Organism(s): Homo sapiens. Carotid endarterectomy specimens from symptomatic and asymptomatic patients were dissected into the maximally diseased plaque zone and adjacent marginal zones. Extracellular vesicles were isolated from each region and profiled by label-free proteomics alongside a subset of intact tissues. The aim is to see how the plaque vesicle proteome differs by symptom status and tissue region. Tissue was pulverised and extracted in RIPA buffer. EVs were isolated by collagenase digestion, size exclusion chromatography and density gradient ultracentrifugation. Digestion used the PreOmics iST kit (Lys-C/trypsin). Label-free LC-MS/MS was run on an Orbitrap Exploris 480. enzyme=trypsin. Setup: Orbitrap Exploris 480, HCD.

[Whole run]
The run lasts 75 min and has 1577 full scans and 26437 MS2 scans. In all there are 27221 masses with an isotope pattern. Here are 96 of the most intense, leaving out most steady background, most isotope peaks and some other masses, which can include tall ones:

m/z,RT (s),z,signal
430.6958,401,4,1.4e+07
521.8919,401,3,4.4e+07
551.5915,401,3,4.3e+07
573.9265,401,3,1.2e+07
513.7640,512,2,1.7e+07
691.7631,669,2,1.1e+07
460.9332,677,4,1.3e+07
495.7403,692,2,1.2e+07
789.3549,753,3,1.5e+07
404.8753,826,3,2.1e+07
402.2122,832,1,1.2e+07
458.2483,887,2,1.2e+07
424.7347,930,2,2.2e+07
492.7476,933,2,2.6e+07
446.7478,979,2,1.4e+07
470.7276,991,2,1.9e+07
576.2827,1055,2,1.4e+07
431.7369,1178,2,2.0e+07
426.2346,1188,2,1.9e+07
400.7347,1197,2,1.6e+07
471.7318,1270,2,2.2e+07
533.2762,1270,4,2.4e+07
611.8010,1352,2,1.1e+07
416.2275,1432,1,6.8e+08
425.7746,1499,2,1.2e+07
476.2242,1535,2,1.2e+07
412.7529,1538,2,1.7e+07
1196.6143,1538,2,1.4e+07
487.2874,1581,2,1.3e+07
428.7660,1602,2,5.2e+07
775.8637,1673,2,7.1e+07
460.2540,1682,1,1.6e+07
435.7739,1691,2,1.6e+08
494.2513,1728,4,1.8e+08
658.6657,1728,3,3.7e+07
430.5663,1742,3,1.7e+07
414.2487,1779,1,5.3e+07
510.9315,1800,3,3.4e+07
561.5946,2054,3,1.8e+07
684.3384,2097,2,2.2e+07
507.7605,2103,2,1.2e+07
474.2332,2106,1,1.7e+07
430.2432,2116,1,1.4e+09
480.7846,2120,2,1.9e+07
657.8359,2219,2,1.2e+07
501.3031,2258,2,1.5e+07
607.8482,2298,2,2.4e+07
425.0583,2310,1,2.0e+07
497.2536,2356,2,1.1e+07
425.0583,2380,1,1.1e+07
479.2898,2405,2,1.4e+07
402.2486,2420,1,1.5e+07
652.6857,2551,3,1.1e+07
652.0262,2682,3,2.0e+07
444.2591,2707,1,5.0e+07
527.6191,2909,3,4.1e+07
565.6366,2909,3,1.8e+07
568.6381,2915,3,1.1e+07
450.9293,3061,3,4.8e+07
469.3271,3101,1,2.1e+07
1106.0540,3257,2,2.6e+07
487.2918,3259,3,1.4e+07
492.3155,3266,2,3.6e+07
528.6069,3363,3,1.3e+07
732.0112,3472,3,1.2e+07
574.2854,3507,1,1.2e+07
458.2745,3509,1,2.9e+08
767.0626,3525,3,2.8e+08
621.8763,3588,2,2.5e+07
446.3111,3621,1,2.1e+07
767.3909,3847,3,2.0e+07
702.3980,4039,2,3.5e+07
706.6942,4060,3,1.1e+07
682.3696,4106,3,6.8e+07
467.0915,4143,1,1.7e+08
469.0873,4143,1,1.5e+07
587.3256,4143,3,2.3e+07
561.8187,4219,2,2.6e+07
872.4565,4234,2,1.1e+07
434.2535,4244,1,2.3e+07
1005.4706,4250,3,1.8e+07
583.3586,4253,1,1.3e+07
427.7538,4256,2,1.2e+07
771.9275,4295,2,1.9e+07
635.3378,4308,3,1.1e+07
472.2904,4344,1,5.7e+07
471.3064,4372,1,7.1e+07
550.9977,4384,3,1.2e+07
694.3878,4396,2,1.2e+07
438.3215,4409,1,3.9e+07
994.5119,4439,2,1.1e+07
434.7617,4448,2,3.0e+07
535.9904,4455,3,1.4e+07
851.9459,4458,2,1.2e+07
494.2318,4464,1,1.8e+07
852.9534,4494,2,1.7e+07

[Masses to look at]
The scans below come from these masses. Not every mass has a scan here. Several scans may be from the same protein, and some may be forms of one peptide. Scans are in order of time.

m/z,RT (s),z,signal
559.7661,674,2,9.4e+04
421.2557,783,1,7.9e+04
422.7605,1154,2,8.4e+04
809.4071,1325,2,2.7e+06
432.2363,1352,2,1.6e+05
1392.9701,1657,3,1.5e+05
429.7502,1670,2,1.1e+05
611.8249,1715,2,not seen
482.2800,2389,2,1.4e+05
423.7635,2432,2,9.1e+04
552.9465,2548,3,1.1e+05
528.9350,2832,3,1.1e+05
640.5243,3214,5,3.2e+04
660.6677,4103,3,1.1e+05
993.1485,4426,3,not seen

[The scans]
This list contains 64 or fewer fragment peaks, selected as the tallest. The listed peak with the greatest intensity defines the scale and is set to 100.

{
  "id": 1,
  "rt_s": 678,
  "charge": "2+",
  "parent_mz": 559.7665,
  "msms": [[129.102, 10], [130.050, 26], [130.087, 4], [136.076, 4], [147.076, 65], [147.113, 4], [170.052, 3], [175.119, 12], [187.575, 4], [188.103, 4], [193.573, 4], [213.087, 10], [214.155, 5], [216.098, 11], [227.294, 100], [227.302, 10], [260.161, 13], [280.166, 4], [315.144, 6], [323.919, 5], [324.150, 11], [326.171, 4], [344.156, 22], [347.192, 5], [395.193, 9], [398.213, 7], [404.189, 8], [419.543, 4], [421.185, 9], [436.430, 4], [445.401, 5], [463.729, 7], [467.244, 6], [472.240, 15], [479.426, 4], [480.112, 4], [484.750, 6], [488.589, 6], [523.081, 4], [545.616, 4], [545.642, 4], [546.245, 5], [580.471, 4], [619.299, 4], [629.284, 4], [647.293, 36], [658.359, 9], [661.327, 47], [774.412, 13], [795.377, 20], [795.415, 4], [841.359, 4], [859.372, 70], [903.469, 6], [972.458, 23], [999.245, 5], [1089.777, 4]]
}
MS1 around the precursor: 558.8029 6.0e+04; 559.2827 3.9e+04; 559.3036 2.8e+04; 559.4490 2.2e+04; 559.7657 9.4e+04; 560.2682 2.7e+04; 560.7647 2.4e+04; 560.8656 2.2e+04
Leading candidate: RNM[+15.9949]QTPDIQ
Posterior probability: 98%
Peak labels: 147.08 (y1 +Q) | 260.16 (y2 +I) | 472.24 (y4 +PD) | 546.25 (b4) | 647.29 (b5 +T) | 324.15 (b5²⁺) | 859.37 (b7 +PD) | 972.46 (b8 +I) | 130.05 (y1-NH3) | 629.28 (b5-H2O) | 315.14 (b5-H2O²⁺) | 795.38 (b7-CH4SO) | 841.36 (b7-H2O) | 421.19 (b7-H2O²⁺) | 619.30 (a5) | 213.09 (internal PD) | 326.17 (internal PDI)

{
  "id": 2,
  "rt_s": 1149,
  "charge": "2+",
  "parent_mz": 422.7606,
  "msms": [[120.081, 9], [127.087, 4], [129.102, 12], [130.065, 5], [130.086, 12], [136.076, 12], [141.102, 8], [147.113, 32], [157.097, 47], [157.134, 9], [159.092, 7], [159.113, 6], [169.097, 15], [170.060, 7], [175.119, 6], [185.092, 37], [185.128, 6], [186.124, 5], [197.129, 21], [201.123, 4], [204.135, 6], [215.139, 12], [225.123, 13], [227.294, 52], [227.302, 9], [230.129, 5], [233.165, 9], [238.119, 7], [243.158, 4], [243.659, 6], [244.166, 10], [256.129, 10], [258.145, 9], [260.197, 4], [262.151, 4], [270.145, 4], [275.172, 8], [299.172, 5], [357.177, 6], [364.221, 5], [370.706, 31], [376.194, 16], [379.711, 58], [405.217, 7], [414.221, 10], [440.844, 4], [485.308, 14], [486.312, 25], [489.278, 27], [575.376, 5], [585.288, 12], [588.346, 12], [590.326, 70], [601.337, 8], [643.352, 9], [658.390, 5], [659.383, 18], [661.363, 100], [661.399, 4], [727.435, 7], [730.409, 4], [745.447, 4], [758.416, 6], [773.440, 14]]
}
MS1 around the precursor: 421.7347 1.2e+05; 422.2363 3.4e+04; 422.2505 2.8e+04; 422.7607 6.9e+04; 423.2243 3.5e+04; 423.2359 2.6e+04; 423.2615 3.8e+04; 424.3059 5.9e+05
Leading candidate: VTS[-18.0106]TLTIK
Posterior probability: 30%
Peak labels: 147.11 (y1 +K) | 260.20 (y2 +I) | 575.38 (y5 +TLT) | 745.45 (y7 +TS[-18.0106]) | 201.12 (b2 +VT) | 270.15 (b3 +S[-18.0106]) | 129.10 (y1-H2O) | 130.09 (y1-NH3) | 727.44 (y7-H2O) | 364.22 (y7-H2O²⁺)

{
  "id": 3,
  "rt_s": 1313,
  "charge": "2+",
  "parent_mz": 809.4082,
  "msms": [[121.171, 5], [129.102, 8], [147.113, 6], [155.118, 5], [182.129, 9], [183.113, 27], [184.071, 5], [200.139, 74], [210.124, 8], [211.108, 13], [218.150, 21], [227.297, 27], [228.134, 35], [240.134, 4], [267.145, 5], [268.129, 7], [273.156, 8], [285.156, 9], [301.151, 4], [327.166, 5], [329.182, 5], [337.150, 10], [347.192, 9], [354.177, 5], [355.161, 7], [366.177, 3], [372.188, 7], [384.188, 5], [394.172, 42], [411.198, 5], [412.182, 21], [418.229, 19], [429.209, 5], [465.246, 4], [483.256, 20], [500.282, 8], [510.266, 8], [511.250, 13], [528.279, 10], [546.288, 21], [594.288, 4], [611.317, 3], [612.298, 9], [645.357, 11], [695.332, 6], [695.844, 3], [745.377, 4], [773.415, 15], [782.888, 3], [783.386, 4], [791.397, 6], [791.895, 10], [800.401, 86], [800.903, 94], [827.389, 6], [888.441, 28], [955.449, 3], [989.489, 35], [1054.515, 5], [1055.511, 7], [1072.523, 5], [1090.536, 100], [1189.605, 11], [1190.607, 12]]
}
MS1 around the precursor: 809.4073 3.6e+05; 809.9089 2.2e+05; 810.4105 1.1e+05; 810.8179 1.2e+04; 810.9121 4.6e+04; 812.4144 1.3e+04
Leading candidate: QVGSGVTTDQVQAEAK
Posterior probability: 99%
Peak labels: 147.11 (y1 +K) | 218.15 (y2 +A) | 347.19 (y3 +E) | 418.23 (y4 +A) | 546.29 (y5 +Q) | 645.36 (y6 +V) | 773.42 (y7 +Q) | 888.44 (y8 +D) | 989.49 (y9 +T) | 1090.54 (y10 +T) | 1189.61 (y11 +V) | 695.84 (y14²⁺ +GSG) | 745.38 (y15²⁺ +V) | 228.13 (b2 +QV) | 285.16 (b3 +G) | 372.19 (b4 +S) | 429.21 (b5 +G) | 528.28 (b6 +V) | 1072.52 (b11) | 129.10 (y1-H2O) | 329.18 (y3-H2O) | 210.12 (b2-H2O) | 211.11 (b2-NH3) | 267.15 (b3-H2O) | 268.13 (b3-NH3) | 354.18 (b4-H2O) | 355.16 (b4-NH3) | 411.20 (b5-H2O) | 412.18 (b5-NH3) | 510.27 (b6-H2O) | 511.25 (b6-NH3) | 611.32 (b7-H2O) | 612.30 (b7-NH3) | 827.39 (b9-H2O) | 955.45 (b10-H2O) | 1054.52 (b11-H2O) | 200.14 (a2) | 500.28 (a6) | 800.40 (precursor-H2O²⁺) | 301.15 (internal VGSG) | 800.90 (precursor-H2O²⁺+i) | 1055.51 (b11-H2O+i) | 1190.61 (y11+i)

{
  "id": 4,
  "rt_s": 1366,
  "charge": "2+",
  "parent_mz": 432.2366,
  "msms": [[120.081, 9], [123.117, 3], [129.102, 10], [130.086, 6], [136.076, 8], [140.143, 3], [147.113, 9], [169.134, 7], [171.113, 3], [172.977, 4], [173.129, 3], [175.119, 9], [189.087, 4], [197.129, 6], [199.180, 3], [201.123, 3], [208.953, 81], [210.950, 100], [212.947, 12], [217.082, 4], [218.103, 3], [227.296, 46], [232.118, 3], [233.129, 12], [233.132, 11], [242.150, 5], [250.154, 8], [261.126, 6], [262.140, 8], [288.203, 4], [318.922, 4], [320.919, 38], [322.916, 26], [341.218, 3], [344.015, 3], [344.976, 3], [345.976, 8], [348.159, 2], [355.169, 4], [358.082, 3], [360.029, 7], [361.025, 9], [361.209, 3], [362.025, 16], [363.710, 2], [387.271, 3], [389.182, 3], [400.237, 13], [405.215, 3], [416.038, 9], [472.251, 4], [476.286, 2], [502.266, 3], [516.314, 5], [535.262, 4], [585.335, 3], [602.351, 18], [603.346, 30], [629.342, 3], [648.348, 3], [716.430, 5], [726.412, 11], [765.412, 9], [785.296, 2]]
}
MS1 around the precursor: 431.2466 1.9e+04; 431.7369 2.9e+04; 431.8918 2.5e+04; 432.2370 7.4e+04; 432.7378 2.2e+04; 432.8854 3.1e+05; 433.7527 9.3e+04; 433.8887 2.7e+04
Leading candidate: M[+15.9949]LSEVLR
Posterior probability: 90%
Peak labels: 175.12 (y1 +R) | 288.20 (y2 +L) | 387.27 (y3 +V) | 516.31 (y4 +E) | 603.35 (y5 +S) | 716.43 (y6 +L) | 261.13 (b2 +M[+15.9949]L) | 348.16 (b3 +S) | 585.34 (y5-H2O) | 197.13 (b2-CH4SO) | 233.13 (a2) | 400.24 (precursor-CH4SO²⁺)

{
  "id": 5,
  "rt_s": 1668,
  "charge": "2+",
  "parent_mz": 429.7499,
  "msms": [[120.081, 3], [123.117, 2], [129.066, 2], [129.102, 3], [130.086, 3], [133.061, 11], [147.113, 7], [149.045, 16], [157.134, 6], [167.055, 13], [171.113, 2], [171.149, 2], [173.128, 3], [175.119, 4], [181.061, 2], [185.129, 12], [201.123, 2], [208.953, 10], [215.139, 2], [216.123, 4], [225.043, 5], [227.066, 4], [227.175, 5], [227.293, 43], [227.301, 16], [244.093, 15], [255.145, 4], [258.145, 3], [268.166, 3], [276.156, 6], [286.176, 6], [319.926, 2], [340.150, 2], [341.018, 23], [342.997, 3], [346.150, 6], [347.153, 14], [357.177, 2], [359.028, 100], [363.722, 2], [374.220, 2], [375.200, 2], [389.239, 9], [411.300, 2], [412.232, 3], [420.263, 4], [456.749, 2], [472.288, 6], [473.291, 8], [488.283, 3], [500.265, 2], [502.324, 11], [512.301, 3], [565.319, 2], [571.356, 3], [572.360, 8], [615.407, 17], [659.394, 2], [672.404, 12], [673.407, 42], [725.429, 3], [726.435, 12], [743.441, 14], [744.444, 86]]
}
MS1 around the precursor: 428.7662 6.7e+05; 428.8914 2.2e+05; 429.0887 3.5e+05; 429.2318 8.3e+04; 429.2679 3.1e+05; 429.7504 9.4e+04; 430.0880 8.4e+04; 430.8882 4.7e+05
Leading candidate: DQILLEK
Posterior probability: 80%
Peak labels: 147.11 (y1 +K) | 276.16 (y2 +E) | 389.24 (y3 +L) | 502.32 (y4 +L) | 615.41 (y5 +I) | 244.09 (b2 +DQ) | 357.18 (b3 +I) | 129.10 (y1-H2O) | 130.09 (y1-NH3) | 258.15 (y2-H2O) | 726.44 (y6-NH3) | 363.72 (y6-NH3²⁺) | 227.07 (b2-NH3) | 340.15 (b3-NH3)

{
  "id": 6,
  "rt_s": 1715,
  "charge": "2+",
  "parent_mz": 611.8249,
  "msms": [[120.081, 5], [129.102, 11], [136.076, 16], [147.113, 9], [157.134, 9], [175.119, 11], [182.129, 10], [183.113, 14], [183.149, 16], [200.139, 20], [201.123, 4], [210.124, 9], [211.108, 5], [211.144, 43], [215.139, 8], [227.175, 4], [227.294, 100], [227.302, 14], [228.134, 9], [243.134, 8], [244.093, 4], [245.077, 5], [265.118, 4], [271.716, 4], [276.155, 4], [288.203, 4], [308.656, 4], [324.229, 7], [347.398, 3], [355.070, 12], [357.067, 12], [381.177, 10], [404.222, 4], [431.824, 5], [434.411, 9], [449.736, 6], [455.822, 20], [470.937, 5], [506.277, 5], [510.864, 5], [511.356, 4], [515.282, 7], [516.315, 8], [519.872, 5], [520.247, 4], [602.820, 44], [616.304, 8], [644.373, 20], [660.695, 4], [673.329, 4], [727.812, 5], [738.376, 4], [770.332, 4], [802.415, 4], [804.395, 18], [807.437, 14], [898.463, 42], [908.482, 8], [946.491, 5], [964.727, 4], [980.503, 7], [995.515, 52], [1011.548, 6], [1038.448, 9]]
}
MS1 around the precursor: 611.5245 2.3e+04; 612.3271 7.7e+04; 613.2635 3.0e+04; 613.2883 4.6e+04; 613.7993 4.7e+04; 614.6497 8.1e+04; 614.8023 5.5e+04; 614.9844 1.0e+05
Leading candidate: QVSTYQEVIR
Posterior probability: 99%
Peak labels: 175.12 (y1 +R) | 288.20 (y2 +I) | 516.32 (y4 +EV) | 644.37 (y5 +Q) | 807.44 (y6 +Y) | 404.22 (y6²⁺) | 908.48 (y7 +T) | 995.52 (y8 +S) | 228.13 (b2 +QV) | 210.12 (b2-H2O) | 211.11 (b2-NH3) | 200.14 (a2) | 602.82 (precursor-H2O²⁺) | 136.08 (imm. Y)

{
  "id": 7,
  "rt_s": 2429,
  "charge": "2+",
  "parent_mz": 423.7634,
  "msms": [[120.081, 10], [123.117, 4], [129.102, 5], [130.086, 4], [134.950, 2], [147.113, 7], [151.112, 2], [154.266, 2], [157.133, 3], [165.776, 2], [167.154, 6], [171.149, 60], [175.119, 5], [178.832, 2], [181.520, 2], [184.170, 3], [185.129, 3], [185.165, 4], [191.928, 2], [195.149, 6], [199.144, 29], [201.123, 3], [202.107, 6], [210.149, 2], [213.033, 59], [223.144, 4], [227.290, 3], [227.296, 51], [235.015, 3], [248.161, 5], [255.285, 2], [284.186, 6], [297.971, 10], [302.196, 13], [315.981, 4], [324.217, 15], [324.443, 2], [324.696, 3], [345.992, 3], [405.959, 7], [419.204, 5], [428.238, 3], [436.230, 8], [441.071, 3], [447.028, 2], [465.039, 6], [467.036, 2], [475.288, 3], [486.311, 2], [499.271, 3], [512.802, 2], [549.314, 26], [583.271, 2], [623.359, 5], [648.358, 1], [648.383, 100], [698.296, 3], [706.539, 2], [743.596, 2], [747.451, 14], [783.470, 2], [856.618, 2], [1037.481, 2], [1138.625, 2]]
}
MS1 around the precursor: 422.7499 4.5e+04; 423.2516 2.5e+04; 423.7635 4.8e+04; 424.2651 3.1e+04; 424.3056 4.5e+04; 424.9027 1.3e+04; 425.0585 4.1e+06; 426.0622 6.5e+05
Leading candidate: VVVLNFR
Posterior probability: 99%
Peak labels: 175.12 (y1 +R) | 436.23 (y3 +NF) | 549.31 (y4 +L) | 648.38 (y5 +V) | 324.70 (y5²⁺) | 747.45 (y6 +V) | 199.14 (b2 +VV) | 419.20 (y3-NH3) | 171.15 (a2) | 120.08 (imm. F)

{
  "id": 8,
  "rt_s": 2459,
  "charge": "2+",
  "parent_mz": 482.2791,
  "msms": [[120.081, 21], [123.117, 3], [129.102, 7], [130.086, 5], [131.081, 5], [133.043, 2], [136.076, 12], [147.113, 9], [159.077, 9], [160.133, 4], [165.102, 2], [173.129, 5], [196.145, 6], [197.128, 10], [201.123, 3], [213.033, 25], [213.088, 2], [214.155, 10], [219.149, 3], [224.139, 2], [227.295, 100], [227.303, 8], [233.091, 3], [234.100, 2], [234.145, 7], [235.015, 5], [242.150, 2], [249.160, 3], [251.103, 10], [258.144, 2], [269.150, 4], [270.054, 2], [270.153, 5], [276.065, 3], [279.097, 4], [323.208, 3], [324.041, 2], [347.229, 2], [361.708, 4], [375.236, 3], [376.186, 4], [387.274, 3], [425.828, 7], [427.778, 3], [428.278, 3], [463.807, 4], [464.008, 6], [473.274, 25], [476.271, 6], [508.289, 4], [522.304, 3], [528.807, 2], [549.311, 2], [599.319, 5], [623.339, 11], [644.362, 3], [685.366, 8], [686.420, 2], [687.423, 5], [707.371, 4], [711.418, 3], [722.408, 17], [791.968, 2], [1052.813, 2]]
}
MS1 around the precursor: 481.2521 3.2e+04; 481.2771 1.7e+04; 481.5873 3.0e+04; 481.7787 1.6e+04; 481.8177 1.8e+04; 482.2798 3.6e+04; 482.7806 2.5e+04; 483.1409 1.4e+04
Leading candidate: QIVFEISK
Posterior probability: 99%
Peak labels: 147.11 (y1 +K) | 234.15 (y2 +S) | 347.23 (y3 +I) | 476.27 (y4 +E) | 623.34 (y5 +F) | 722.41 (y6 +V) | 361.71 (y6²⁺) | 242.15 (b2 +QI) | 129.10 (y1-H2O) | 130.09 (y1-NH3) | 224.14 (b2-H2O) | 323.21 (b3-H2O) | 599.32 (b5-H2O) | 214.16 (a2) | 473.27 (precursor-H2O²⁺) | 376.19 (internal VFE) | 120.08 (imm. F)

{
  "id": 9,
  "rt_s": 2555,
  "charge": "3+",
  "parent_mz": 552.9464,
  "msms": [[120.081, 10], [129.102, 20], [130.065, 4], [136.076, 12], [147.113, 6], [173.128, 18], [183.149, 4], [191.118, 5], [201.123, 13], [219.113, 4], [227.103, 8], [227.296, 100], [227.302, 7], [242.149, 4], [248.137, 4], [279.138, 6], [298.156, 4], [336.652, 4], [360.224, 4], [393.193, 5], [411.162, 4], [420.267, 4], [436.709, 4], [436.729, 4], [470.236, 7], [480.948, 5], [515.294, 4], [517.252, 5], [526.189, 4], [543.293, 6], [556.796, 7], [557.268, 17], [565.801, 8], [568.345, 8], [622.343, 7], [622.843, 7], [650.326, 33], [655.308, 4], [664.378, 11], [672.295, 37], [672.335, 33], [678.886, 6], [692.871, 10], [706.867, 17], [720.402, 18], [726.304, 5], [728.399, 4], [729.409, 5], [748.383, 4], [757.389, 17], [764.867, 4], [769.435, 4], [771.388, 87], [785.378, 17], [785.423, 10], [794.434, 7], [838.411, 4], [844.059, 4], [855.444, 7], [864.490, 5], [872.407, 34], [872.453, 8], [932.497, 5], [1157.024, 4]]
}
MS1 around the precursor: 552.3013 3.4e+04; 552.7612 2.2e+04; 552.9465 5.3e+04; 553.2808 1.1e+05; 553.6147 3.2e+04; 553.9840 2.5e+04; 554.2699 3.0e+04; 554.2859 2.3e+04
Leading candidate: KWDLEISLDSGHEK
Posterior probability: 99%
Peak labels: 147.11 (y1 +K) | 470.24 (y4 +GHE) | 557.27 (y5 +S) | 279.14 (y5²⁺) | 672.30 (y6 +D) | 336.65 (y6²⁺) | 785.38 (y7 +L) | 393.19 (y7²⁺) | 872.41 (y8 +S) | 436.71 (y8²⁺) | 764.87 (y13²⁺) | 543.29 (b4) | 672.34 (b5 +E) | 785.42 (b6 +I) | 872.45 (b7 +S) | 436.73 (b7²⁺) | 129.10 (y1-H2O) | 298.16 (b2-NH3) | 655.31 (b5-NH3) | 411.16 (internal SGHE)

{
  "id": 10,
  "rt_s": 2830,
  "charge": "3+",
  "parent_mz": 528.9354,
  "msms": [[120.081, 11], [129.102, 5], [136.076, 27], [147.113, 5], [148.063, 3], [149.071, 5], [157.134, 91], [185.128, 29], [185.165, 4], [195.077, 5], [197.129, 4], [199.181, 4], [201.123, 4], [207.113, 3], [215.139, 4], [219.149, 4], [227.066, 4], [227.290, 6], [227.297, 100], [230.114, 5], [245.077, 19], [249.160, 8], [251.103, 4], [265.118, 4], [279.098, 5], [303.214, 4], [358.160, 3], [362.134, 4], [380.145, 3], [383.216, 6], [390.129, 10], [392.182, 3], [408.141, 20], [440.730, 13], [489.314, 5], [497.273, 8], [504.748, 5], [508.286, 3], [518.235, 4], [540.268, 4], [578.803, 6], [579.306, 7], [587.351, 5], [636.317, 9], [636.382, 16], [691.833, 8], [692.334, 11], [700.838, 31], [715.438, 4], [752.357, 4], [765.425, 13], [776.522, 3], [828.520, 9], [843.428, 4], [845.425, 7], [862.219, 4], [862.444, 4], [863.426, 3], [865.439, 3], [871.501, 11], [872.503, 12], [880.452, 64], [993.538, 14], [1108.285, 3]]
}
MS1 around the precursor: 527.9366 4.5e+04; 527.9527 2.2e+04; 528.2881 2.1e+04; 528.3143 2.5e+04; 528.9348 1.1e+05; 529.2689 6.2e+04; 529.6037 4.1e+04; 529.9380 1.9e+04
Leading candidate: AIEDYIN[+0.9840]EFSVRK
Posterior probability: 99%
Peak labels: 147.11 (y1 +K) | 303.21 (y2 +R) | 489.31 (y4 +SV) | 636.38 (y5 +F) | 765.43 (y6 +E) | 383.22 (y6²⁺) | 880.45 (y7 +N[+0.9840]) | 440.73 (y7²⁺) | 993.54 (y8 +I) | 497.27 (y8²⁺) | 578.80 (y9²⁺ +Y) | 636.32 (y10²⁺ +D) | 700.84 (y11²⁺ +E) | 185.13 (b2 +AI) | 129.10 (y1-H2O) | 862.44 (y7-H2O) | 863.43 (y7-NH3) | 691.83 (y11-H2O²⁺) | 157.13 (a2) | 227.07 (internal ED-H2O) | 245.08 (internal ED) | 251.10 (internal DY-CO) | 279.10 (internal DY) | 358.16 (internal IED) | 390.13 (internal EDY-H2O) | 392.18 (internal DYI) | 408.14 (internal EDY) | 120.08 (imm. F) | 136.08 (imm. Y) | 579.31 (y9²⁺+i) | 692.33 (y11-H2O²⁺+i)

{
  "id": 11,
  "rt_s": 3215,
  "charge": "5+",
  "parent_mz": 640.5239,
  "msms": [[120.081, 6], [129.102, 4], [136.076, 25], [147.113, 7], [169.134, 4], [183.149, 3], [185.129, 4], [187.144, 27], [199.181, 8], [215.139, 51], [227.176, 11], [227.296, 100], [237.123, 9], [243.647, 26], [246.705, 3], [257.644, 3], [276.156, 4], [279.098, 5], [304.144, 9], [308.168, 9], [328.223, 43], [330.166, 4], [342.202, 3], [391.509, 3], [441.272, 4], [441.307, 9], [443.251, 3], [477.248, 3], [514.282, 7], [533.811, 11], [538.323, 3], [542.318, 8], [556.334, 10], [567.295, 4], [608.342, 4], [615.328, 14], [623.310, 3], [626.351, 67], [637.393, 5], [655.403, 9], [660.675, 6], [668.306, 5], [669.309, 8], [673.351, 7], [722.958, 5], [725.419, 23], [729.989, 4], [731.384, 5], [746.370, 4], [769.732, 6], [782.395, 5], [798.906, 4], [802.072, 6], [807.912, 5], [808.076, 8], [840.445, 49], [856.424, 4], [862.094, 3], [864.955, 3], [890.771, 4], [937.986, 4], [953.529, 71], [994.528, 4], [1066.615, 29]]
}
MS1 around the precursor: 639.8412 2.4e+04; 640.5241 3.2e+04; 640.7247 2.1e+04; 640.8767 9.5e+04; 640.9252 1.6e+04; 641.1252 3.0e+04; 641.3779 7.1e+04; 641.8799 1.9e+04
Leading candidate: RM[+15.9949]PITYDNGFLFIHTDKPVYTPDQSVK
Posterior probability: 90%
Peak labels: 147.11 (y1 +K) | 673.35 (y6) | 567.30 (y10²⁺) | 807.91 (y14²⁺) | 937.99 (y16²⁺ +FI) | 994.53 (y17²⁺ +L) | 731.38 (y19³⁺ +GF) | 862.09 (y22³⁺ +YDN) | 304.14 (b2 +RM[+15.9949]) | 514.28 (b4 +PI) | 257.64 (b4²⁺) | 615.33 (b5 +T) | 308.17 (b5²⁺) | 129.10 (y1-H2O) | 798.91 (y14-H2O²⁺) | 120.08 (imm. F) | 136.08 (imm. Y)
Apparently also in the isolation window: TLILDVPPGVEK/2 at m/z 640.88, with 215.14 (b2) | 276.16 (y2) | 328.22 (b3) | 441.31 (b4) | 556.33 (b5) | 626.35 (y6) | 655.40 (b6) | 725.42 (y7) | 840.45 (y8) | 953.53 (y9) | 1066.62 (y10)

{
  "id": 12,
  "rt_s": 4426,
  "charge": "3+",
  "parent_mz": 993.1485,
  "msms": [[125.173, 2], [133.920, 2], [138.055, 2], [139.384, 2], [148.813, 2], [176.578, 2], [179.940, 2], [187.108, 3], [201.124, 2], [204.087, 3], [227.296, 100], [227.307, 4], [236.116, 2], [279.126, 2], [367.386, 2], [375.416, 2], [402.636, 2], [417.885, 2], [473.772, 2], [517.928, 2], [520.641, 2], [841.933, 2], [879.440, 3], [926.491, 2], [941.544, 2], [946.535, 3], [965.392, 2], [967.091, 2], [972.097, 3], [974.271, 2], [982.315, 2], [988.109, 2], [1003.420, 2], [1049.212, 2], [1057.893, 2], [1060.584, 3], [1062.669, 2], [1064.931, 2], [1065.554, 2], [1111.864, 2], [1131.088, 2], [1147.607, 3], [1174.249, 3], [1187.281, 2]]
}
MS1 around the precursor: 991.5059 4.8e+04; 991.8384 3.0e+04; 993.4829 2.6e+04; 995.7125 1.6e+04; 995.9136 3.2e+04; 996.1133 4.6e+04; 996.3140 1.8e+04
Leading candidate: YLSSNYSEITVTDEEVSNPSFLDLVR
Posterior probability: 60%
Peak labels: 946.54 (y8) | 473.77 (y8²⁺) | 1060.58 (y9 +N) | 1147.61 (y10 +S)

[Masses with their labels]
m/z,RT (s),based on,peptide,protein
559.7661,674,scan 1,RNM[+15.9949]QTPDIQ,SGCE
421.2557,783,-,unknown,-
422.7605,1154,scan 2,VTS[-18.0106]TLTIK (only a guess),"IGHM (or a close relative), if the peptide is right"
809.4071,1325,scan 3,QVGSGVTTDQVQAEAK,IGHM (or a close relative)
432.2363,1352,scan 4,M[+15.9949]LSEVLR,PECAM1
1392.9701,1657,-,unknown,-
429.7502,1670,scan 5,DQILLEK (uncertain),-
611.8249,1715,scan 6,QVSTYQEVIR,SGCE
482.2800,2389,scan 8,QIVFEISK,ITGA11
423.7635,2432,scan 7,VVVLNFR,PCOLCE2
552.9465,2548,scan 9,KWDLEISLDSGHEK,FCGR1A
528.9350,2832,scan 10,AIEDYIN[+0.9840]EFSVRK,C9
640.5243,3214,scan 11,RM[+15.9949]PITYDNGFLFIHTDKPVYTPDQSVK,C5
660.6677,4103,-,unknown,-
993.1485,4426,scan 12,YLSSNYSEITVTDEEVSNPSFLDLVR (uncertain),"SLC22A3, if the peptide is right"

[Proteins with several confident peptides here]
- Scans 1 and 6: 2 peptides of Epsilon-sarcoglycan (SGCE, O43556). These scans cover residues 281-290 and 349-357 of its 437 residues.